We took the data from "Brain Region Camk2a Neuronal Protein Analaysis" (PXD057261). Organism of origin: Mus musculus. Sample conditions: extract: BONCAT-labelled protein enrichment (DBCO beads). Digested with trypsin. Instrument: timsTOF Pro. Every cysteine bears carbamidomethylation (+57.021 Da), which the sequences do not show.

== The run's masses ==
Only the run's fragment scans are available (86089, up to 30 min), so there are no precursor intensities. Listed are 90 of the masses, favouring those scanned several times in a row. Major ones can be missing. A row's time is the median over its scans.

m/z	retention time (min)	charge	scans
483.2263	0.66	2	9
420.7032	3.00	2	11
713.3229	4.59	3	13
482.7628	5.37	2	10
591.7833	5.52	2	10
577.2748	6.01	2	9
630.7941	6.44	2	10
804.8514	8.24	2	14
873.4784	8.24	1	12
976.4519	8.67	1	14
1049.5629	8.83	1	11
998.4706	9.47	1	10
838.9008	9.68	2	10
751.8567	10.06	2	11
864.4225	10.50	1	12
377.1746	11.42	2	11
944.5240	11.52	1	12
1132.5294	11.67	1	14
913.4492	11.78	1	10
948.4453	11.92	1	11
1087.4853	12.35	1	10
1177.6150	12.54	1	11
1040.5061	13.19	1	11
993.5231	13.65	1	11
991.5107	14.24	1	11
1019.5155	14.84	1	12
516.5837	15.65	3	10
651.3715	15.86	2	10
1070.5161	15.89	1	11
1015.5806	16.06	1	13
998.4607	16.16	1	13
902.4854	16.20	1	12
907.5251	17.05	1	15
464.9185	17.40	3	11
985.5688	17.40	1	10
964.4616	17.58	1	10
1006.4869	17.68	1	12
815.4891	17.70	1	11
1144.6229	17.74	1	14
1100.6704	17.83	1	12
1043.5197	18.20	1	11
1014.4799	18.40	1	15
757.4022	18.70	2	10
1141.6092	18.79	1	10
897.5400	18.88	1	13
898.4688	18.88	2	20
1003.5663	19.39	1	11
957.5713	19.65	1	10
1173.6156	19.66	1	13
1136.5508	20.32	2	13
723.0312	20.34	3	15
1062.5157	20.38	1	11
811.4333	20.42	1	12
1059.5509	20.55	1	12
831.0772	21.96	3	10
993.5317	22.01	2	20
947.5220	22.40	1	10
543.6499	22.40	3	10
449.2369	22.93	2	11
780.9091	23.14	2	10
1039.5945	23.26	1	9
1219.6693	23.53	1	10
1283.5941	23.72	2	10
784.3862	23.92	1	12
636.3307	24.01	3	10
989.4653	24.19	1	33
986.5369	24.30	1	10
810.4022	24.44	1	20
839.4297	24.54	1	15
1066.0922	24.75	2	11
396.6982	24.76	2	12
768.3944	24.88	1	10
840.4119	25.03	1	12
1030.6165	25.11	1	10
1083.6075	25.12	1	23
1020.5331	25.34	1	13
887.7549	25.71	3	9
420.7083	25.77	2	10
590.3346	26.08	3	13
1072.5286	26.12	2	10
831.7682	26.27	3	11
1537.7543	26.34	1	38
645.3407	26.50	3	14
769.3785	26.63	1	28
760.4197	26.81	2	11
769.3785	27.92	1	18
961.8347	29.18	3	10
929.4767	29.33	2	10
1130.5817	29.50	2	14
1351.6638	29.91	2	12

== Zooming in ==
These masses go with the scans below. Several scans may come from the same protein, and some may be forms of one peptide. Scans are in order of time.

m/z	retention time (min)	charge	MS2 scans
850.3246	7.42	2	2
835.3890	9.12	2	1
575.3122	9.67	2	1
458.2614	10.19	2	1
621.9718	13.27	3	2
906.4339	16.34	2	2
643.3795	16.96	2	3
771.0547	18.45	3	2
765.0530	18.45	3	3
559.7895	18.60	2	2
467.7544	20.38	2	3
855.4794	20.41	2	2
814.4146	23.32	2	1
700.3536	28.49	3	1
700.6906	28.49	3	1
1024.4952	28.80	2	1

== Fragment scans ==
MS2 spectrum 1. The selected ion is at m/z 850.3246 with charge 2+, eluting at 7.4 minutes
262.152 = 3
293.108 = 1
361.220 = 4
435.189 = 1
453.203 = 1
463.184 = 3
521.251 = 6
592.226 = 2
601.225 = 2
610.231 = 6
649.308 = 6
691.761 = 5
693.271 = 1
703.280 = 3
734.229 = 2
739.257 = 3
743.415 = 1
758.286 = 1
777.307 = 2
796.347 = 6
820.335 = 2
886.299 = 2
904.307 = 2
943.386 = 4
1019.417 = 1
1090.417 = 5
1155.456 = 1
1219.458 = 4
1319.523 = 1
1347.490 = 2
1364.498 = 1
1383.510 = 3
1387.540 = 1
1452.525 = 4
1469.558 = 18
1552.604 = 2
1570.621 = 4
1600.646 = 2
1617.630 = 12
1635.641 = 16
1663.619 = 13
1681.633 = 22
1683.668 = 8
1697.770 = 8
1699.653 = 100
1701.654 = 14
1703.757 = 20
Peptide matches:
#1 ETSYEMM[+31.9898]M[+15.9949]QCVSR | 50%
#2 ETSYEM[+31.9898]MM[+15.9949]QCVSR | 40%
The peaks do not settle the modification site.
Peak identities, assuming the first: 262.152 -> y2 | 361.220 -> y3 | 463.184 -> b4-H2O | 521.251 -> y4 | 592.226 -> b5-H2O | 601.225 -> y9-H2O^2+ | 610.231 -> b5 | 649.308 -> y5 | 691.761 -> y10^2+ | 796.347 -> y6 | 886.299 -> b7-H2O | 904.307 -> b7 | 1090.417 -> y8 | 1155.456 -> y9-CH4SO | 1219.458 -> y9 | 1364.498 -> y10-H2O | 1452.525 -> y11-NH3 | 1469.558 -> y11 | 1552.604 -> y12-H2O | 1570.621 -> y12 | 1699.653 -> precursor

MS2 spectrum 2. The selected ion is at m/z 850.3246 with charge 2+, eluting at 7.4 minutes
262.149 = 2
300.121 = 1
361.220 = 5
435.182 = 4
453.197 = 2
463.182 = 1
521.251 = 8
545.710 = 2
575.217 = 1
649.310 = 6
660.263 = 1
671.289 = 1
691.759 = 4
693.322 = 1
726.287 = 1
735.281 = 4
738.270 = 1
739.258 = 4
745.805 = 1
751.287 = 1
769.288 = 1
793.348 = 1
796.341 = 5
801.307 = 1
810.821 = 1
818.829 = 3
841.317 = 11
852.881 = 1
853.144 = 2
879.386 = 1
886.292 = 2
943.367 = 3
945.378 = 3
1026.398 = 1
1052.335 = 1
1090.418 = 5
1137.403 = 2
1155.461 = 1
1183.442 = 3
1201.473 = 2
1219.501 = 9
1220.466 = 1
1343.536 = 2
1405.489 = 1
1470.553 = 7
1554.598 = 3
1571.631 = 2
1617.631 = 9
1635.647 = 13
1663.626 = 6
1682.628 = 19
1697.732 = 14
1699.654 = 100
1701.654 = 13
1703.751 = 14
Peptide matches:
#1 ETSYEM[+31.9898]MM[+15.9949]QCVSR | 55%
#2 ETSYEMM[+31.9898]M[+15.9949]QCVSR | 30%
The peaks do not settle the modification site.
Peak identities, assuming the first: 262.149 -> y2 | 300.121 -> b3-H2O | 361.220 -> y3 | 463.182 -> b4-H2O | 521.251 -> y4 | 545.710 -> y8^2+ | 649.310 -> y5 | 691.759 -> y10^2+ | 735.281 -> y11^2+ | 796.341 -> y6 | 841.317 -> precursor-H2O^2+ | 886.292 -> b7-H2O | 1090.418 -> y8 | 1155.461 -> y9-CH4SO | 1699.654 -> precursor

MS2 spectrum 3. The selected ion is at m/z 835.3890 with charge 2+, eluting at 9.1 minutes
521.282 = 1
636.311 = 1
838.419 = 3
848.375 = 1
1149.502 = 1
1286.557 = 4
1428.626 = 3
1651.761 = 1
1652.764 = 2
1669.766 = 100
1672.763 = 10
Peptide matches:
#1 IQAAHDSVAQEGQCR | 90%
Peak identities: 521.282 -> b5 | 636.311 -> b6 | 848.375 -> y7 | 1149.502 -> y10 | 1286.557 -> y11 | 1428.626 -> y13 | 1669.766 -> precursor

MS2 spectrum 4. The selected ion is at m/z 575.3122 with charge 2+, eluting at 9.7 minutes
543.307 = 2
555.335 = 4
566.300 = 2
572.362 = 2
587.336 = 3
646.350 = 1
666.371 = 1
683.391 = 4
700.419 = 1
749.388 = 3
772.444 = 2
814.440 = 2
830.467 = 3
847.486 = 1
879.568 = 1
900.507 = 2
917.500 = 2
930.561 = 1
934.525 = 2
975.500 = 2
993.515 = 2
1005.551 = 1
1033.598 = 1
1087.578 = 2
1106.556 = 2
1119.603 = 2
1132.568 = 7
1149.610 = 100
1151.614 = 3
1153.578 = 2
Peptide matches:
#1 SGASFQGALRR | 99%
Peak identities: 555.335 -> y5-NH3 | 566.300 -> precursor-H2O^2+ | 572.362 -> y5 | 683.391 -> y6-NH3 | 700.419 -> y6 | 830.467 -> y7-NH3 | 847.486 -> y7 | 917.500 -> y8-NH3 | 934.525 -> y8 | 975.500 -> b10 | 1005.551 -> y9 | 1149.610 -> precursor

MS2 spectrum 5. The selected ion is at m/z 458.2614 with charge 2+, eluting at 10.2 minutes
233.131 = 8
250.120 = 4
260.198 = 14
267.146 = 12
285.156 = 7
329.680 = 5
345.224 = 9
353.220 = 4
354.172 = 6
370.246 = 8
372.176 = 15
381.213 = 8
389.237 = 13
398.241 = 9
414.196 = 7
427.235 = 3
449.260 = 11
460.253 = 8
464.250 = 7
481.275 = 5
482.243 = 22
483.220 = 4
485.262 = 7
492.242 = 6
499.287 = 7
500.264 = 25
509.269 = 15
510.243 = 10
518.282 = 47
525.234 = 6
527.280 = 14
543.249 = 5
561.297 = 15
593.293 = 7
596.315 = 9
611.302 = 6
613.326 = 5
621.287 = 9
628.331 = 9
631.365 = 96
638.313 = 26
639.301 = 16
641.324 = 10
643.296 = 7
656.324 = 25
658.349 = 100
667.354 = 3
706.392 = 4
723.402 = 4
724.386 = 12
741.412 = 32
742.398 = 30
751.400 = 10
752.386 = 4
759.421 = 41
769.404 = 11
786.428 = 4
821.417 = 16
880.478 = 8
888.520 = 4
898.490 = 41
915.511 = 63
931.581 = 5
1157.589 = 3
Peptide matches:
#1 [+27.9949]-KQIEELK | 90%
Peak identities: 260.198 -> y2 | 267.146 -> b2-H2O | 285.156 -> b2 | 370.246 -> a3 | 372.176 -> IEE internal | 381.213 -> b3-NH3 | 389.237 -> y3 | 398.241 -> b3 | 449.260 -> precursor-H2O^2+ | 485.262 -> IEEL internal | 499.287 -> a4 | 500.264 -> y4-H2O | 509.269 -> b4-H2O | 518.282 -> y4 | 527.280 -> b4 | 628.331 -> a5 | 631.365 -> y5 | 638.313 -> b5-H2O | 639.301 -> b5-NH3 | 656.324 -> b5 | 741.412 -> y6-H2O | 742.398 -> y6-NH3 | 751.400 -> b6-H2O | 752.386 -> b6-NH3 | 759.421 -> y6 | 769.404 -> b6 | 915.511 -> precursor

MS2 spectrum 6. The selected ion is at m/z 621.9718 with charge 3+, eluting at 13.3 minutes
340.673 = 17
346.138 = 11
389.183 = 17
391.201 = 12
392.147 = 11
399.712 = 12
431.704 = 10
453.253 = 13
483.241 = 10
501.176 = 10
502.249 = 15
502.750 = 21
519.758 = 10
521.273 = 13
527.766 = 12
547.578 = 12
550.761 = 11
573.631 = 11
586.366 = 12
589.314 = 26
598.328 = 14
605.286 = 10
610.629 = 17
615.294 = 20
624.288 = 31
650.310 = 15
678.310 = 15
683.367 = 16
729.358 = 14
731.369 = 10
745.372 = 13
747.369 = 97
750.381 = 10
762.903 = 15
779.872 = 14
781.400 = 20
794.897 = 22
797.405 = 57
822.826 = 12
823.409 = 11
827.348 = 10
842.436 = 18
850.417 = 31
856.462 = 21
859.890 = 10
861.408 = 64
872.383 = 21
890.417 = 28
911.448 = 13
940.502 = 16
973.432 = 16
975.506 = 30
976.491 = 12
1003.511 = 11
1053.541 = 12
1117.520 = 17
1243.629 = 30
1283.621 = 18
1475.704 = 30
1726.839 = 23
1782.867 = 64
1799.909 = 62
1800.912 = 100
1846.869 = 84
Peptide matches:
#1 MQLKPM[+31.9898]EINPEM[+15.9949]LNK | 30%
#2 M[+31.9898]QLKPMEINPEM[+15.9949]LNK | 10%
#3 something unlisted | 60%
The peaks do not settle the modification site.
Peak identities, assuming the first: 389.183 -> KPM[+31.9898] internal | 502.249 -> b8^2+ | 521.273 -> y4 | 550.761 -> b9-NH3^2+ | 598.328 -> b5 | 650.310 -> y5 | 683.367 -> y6-CH4SO | 729.358 -> y6-H2O | 747.369 -> y6 | 861.408 -> y7 | 890.417 -> b7 | 1003.511 -> b8 | 1117.520 -> b9

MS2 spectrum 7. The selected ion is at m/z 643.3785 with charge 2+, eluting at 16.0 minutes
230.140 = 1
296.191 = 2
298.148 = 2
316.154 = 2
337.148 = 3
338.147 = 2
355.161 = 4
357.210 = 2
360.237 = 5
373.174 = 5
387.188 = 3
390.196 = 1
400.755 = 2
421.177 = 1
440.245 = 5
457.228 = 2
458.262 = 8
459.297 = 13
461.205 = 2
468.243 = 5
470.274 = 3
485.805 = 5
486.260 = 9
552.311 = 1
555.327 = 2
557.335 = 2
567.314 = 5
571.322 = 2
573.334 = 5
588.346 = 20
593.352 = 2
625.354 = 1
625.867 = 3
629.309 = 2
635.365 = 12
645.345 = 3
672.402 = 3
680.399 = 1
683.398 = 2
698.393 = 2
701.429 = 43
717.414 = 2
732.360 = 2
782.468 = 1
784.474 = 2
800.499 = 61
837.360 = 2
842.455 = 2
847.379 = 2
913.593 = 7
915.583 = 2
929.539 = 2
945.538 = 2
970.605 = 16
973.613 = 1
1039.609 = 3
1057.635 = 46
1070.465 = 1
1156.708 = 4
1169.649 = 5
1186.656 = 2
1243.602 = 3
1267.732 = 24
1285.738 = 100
Peptide matches:
#1 EVSGIVLEVGRK | 99%
Peak identities: 316.154 -> b3 | 355.161 -> b4-H2O | 360.237 -> y3 | 373.174 -> b4 | 400.755 -> y7^2+ | 458.262 -> a5 | 459.297 -> y4 | 468.243 -> b5-H2O | 485.805 -> y9^2+ | 486.260 -> b5 | 567.314 -> b6-H2O | 571.322 -> y5-NH3 | 588.346 -> y5 | 680.399 -> b7-H2O | 701.429 -> y6 | 800.499 -> y7 | 913.593 -> y8 | 970.605 -> y9 | 1039.609 -> y10-H2O | 1057.635 -> y10 | 1156.708 -> y11

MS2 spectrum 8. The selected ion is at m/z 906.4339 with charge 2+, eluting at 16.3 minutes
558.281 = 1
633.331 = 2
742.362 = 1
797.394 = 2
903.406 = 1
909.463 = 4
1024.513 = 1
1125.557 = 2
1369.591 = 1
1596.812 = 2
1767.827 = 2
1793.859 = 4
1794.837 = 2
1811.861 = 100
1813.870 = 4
Peptide matches:
#1 SEILDETDLYTDNRK | 90%
Peak identities: 558.281 -> b5 | 633.331 -> y5 | 903.406 -> b8 | 909.463 -> y7 | 1024.513 -> y8 | 1125.557 -> y9

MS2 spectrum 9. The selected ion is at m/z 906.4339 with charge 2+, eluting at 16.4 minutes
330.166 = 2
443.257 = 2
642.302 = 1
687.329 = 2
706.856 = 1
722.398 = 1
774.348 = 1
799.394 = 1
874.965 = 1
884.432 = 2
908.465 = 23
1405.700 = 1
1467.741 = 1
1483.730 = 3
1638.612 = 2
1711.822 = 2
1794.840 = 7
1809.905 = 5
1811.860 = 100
Peptide matches:
#1 SEILDETDLYTDNRK | 60%
#2 something unlisted | 40%
Peak identities: 330.166 -> b3 | 443.257 -> b4 | 687.329 -> b6 | 1811.860 -> precursor

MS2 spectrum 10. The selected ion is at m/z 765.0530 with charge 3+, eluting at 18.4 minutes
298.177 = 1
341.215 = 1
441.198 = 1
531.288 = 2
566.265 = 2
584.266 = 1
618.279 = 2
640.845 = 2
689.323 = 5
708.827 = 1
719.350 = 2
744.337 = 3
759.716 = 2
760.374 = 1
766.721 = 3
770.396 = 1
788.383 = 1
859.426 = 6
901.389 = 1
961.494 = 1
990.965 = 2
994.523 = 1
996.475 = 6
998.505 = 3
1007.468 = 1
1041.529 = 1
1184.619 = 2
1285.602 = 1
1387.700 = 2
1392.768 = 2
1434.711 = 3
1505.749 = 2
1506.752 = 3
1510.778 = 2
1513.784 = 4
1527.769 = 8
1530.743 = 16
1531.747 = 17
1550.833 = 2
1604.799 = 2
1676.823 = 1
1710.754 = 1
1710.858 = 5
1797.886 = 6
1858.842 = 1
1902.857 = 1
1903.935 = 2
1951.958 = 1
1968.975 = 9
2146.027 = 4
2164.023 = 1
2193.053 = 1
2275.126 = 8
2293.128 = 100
Peptide matches:
#1 QT[-18.0106]IGNSCGTIGLIHAVANNQDK | 85%
#2 something unlisted | 15%
Peak identities: 566.265 -> b6-NH3 | 618.279 -> y5 | 689.323 -> y6 | 788.383 -> y7 | 859.426 -> y8 | 901.389 -> b9 | 996.475 -> y9 | 1041.529 -> y20^2+ | 1392.768 -> y13 | 1434.711 -> b14 | 1505.749 -> b15 | 1506.752 -> b15 M+1 | 1550.833 -> y15 | 1604.799 -> b16 | 1710.858 -> y16 | 1797.886 -> y17 | 1903.935 -> b19 | 1951.958 -> y19-NH3 | 1968.975 -> y19 | 2293.128 -> precursor

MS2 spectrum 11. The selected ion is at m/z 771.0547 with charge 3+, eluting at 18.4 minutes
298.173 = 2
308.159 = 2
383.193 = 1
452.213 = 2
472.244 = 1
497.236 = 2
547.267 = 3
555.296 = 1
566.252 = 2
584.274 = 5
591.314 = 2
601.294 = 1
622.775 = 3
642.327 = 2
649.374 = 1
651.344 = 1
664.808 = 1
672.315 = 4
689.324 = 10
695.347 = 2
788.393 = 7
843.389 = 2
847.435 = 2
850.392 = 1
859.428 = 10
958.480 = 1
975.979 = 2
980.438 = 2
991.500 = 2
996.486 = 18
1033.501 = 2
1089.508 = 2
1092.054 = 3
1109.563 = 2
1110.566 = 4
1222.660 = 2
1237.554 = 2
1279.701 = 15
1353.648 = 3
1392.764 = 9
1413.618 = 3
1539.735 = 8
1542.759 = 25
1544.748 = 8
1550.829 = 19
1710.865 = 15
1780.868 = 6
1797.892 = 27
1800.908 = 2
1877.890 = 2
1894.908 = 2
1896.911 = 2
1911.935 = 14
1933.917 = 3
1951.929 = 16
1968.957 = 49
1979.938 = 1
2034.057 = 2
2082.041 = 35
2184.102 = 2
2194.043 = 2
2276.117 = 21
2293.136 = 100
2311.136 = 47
Relative to scan 10, this peptide measures about 18.01 Da heavier. Shared peaks include that scan's y7, y8, y9, y13, y15, y16, y17 and y19.
Peptide matches:
#1 QTIGNSCGTIGLIHAVANNQDK | 99%
Peak identities: 383.193 -> b4-NH3 | 497.236 -> b5-NH3 | 555.296 -> y10^2+ | 584.274 -> b6-NH3 | 601.294 -> b6 | 689.324 -> y6 | 788.393 -> y7 | 847.435 -> b17^2+ | 859.428 -> y8 | 975.979 -> y19-H2O^2+ | 996.486 -> y9 | 1089.508 -> b11 | 1092.054 -> y21^2+ | 1109.563 -> y10 | 1222.660 -> y11 | 1392.764 -> y13 | 1550.829 -> y15 | 1710.865 -> y16 | 1780.868 -> y17-NH3 | 1797.892 -> y17 | 1894.908 -> y18-NH3 | 1911.935 -> y18 | 1951.929 -> y19-NH3 | 1968.957 -> y19 | 2082.041 -> y20 | 2311.136 -> precursor

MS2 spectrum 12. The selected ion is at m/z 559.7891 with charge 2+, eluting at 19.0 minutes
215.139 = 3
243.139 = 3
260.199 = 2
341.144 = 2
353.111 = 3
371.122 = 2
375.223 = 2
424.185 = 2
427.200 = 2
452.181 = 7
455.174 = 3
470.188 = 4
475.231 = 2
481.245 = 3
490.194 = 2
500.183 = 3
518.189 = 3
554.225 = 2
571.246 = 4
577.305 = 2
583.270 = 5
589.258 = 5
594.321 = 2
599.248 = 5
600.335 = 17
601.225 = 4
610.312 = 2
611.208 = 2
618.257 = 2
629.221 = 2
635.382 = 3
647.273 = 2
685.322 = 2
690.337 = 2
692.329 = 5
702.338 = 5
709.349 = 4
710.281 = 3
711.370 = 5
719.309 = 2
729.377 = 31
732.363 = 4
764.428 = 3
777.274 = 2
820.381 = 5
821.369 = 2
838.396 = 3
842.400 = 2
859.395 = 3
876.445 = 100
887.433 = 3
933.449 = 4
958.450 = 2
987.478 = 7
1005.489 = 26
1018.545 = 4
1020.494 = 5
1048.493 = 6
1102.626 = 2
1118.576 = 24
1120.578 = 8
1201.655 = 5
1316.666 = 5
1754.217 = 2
Peptide matches:
#1 LEFED[-18.0106]GSVLK | 50%
#2 LEFEDGS[-18.0106]VLK | 35%
#3 something unlisted | 15%
The peaks do not settle the modification site.
Peak identities, assuming the first: 215.139 -> a2 | 260.199 -> y2 | 341.144 -> D[-18.0106]GSV internal | 371.122 -> ED[-18.0106]GS internal | 600.335 -> y6 | 711.370 -> y7-H2O | 729.377 -> y7 | 876.445 -> y8 | 987.478 -> y9-H2O | 1005.489 -> y9 | 1118.576 -> precursor

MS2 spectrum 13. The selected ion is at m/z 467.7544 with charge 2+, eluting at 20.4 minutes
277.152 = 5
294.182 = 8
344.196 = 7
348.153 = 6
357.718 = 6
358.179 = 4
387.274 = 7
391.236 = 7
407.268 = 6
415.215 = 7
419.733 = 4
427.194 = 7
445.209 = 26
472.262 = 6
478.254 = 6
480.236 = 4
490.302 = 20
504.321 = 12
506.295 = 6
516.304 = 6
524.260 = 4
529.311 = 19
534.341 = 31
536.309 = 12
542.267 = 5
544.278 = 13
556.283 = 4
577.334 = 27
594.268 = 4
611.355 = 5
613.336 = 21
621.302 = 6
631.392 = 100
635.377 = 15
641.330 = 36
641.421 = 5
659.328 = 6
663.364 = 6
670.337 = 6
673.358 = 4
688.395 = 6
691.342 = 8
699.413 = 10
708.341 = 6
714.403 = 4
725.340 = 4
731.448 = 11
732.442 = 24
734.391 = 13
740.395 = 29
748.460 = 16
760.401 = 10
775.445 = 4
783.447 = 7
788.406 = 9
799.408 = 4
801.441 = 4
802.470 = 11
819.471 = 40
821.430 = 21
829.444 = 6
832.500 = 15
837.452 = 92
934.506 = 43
Peptide matches:
#1 PPYSPVFK | 99%
Peak identities: 277.152 -> y2-NH3 | 294.182 -> y2 | 344.196 -> PVF internal | 348.153 -> PYS internal | 358.179 -> b3 | 427.194 -> b4-H2O | 445.209 -> b4 | 490.302 -> y4 | 524.260 -> b5-H2O | 542.267 -> b5 | 544.278 -> PYSPV internal | 577.334 -> y5 | 613.336 -> a6 | 641.330 -> b6 | 691.342 -> PYSPVF internal | 740.395 -> y6 | 760.401 -> a7 | 788.406 -> b7 | 837.452 -> y7 | 934.506 -> precursor

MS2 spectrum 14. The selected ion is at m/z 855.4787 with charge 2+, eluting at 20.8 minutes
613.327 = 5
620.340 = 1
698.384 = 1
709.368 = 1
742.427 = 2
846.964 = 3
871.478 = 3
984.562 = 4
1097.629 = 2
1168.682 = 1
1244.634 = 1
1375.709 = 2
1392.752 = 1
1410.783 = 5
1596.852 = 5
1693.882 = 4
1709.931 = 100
Peptide matches:
#1 LWQNALLEKPLCPK | 99%
Peak identities: 709.368 -> b6-NH3 | 742.427 -> y6 | 846.964 -> precursor-NH3^2+ | 871.478 -> y7 | 984.562 -> y8 | 1097.629 -> y9 | 1168.682 -> y10 | 1392.752 -> y12-H2O | 1410.783 -> y12 | 1596.852 -> y13

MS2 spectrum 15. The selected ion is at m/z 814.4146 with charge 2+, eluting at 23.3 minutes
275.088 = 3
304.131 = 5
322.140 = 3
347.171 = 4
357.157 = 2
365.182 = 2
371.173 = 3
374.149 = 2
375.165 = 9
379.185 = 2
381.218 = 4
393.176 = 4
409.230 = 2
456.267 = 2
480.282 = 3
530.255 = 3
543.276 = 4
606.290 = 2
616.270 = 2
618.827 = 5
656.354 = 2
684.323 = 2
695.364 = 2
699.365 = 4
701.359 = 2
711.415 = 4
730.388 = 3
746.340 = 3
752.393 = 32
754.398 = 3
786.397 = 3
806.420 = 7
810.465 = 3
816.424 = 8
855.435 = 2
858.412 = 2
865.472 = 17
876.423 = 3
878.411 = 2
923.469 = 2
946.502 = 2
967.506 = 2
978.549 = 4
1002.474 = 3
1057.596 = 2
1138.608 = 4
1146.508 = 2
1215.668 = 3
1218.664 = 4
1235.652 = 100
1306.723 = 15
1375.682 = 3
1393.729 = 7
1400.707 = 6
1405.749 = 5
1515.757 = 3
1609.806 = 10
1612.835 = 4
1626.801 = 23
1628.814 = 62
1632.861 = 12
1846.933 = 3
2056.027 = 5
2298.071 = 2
Peptide matches:
#1 FSSAPCLLGSQVFSK | 99%
Peak identities: 304.131 -> b3-H2O | 322.140 -> b3 | 365.182 -> a4 | 371.173 -> PCL internal | 375.165 -> b4-H2O | 381.218 -> y3 | 393.176 -> b4 | 480.282 -> y4 | 695.364 -> y6 | 752.393 -> y7 | 858.412 -> b8-H2O | 865.472 -> y8 | 876.423 -> b8 | 978.549 -> y9 | 1002.474 -> b10-H2O | 1138.608 -> y10 | 1235.652 -> y11 | 1375.682 -> y13-H2O | 1393.729 -> y13

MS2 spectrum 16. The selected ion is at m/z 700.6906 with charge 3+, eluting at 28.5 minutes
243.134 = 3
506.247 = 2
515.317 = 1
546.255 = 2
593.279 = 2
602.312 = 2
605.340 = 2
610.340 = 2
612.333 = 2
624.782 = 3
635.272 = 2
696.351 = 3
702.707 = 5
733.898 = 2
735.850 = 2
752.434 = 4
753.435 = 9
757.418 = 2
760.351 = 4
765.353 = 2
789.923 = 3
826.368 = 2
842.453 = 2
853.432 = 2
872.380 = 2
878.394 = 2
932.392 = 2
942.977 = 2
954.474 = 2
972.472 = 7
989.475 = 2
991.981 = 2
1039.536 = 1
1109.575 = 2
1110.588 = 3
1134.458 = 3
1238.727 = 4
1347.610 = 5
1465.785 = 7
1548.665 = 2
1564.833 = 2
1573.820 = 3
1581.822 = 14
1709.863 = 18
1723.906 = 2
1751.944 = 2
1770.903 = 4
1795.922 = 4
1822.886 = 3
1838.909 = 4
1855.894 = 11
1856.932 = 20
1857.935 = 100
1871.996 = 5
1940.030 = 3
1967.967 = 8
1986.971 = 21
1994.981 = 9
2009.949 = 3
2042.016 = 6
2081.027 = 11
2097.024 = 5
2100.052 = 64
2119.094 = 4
Peptide matches:
#1 LEFEDGSVLKQFLSETEK with an M+1 precursor | 90%
Peak identities: 243.134 -> b2 | 506.247 -> y4 | 593.279 -> y5 | 853.432 -> y7 | 972.472 -> b9-H2O | 1465.785 -> y13 | 1709.863 -> y15 | 1838.909 -> y16-H2O | 1856.932 -> y16 | 1857.935 -> y16 M+1 | 1967.967 -> y17-H2O

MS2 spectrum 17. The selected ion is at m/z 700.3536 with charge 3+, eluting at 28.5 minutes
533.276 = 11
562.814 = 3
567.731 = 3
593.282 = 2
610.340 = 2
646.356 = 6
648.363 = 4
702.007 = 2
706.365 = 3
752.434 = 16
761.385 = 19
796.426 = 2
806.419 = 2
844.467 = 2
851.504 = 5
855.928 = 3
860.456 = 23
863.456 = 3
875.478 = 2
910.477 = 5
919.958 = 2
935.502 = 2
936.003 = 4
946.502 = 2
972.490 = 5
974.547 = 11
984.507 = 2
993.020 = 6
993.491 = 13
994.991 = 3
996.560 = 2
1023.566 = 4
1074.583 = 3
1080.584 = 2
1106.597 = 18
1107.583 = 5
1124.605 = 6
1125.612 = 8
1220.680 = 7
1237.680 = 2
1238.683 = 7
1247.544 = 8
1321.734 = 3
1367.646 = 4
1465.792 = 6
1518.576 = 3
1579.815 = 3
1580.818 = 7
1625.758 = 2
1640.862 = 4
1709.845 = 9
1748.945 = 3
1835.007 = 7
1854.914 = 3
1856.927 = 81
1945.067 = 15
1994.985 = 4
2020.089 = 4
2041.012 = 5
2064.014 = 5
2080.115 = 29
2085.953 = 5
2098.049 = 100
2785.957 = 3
Peptide matches:
#1 LEFEDGSVLKQFLSETEK | 90%
Peak identities: 593.282 -> y5 | 706.365 -> y6 | 919.958 -> y16-H2O^2+ | 993.491 -> y17^2+ | 1321.734 -> y11 | 1465.792 -> y13 | 1580.818 -> y14 | 1709.845 -> y15 | 1856.927 -> y16
Probably mixed in: VYSPHVLNLTLVDLPGMTK, 3+, precursor 699.72. Ions: 533.276 -> y5 | 646.356 -> y6 | 761.385 -> y7 | 860.456 -> y8 | 910.477 -> b8 | 1023.566 -> b9 | 1074.583 -> y10 | 1124.605 -> b10 | 1835.007 -> y17

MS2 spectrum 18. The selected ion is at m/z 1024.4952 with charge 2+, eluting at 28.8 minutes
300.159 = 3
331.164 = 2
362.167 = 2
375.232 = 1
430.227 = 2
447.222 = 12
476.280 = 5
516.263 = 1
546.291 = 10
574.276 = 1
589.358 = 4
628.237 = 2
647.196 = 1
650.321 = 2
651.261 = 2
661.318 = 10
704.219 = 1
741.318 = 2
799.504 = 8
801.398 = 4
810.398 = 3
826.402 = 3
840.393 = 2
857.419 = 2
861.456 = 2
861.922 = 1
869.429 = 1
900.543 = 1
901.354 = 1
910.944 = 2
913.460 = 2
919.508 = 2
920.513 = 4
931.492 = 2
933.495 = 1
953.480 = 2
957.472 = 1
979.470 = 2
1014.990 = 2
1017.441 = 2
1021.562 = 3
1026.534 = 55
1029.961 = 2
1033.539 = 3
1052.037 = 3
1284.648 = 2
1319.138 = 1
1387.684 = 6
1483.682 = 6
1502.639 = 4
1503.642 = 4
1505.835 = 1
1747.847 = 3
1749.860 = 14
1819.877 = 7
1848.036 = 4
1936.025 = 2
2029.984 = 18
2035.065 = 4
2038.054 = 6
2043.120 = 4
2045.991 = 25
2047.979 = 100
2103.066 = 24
Peptide matches:
#1 DLAFVDPDDCTPLLTVTR | 90%
Peak identities: 300.159 -> b3 | 375.232 -> y3 | 447.222 -> b4 | 476.280 -> y4 | 546.291 -> b5 | 589.358 -> y5 | 661.318 -> b6 | 799.504 -> y7 | 801.398 -> y14^2+ | 900.543 -> y8 | 1387.684 -> y12 | 1819.877 -> y16

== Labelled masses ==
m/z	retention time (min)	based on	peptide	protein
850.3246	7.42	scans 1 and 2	ETSYEM[+31.9898]MM[+15.9949]QCVSR (site uncertain)	Mtch1
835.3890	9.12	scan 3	IQAAHDSVAQEGQCR	Uchl1
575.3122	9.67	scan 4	SGASFQGALRR	Atp2b2
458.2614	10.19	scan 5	[+27.9949]-KQIEELK	Uchl1 (or a close relative)
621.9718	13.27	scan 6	MQLKPM[+31.9898]EINPEM[+15.9949]LNK (only a guess)	Uchl1, if the peptide is right
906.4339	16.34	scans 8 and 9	SEILDETDLYTDNRK	Cnnm1
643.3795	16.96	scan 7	EVSGIVLEVGRK	Cryzl1
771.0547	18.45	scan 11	QTIGNSCGTIGLIHAVANNQDK	Uchl1
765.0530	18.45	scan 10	QT[-18.0106]IGNSCGTIGLIHAVANNQDK	Uchl1
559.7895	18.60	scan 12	LEFED[-18.0106]GSVLK (site uncertain)	Uchl1
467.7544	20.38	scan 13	PPYSPVFK	Mtch1
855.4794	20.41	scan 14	LWQNALLEKPLCPK	Gramd1b (or a close relative)
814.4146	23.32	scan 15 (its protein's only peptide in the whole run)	FSSAPCLLGSQVFSK	Trim35 (rests on one peptide)
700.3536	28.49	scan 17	LEFEDGSVLKQFLSETEK	Uchl1
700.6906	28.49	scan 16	LEFEDGSVLKQFLSETEK with an M+1 precursor	Uchl1
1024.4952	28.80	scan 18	DLAFVDPDDCTPLLTVTR	Cnnm1

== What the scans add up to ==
- Scans 1, 2 and 13: 2 peptides of Mitochondrial carrier homolog 1 (Mtch1, Q791T5). These scans cover residues 197-209 and 347-354 of its 389 residues.
- Scans 3, 5, 10, 11, 12, 16 and 17: 5 peptides of Ubiquitin carboxyl-terminal hydrolase isozyme L1 (Uchl1, Q9R0P9). These scans cover residues 65-71, 84-123 and 139-153 of its 223 residues. 1 of the peptides could also come from a close relative. Scan 6 may belong here too.
- Scans 8 and 18: 2 peptides of Metal transporter CNNM1 (Cnnm1, Q0GA42). These scans cover residues 483-500 and 563-577 of its 951 residues. Scan 9 may belong here too.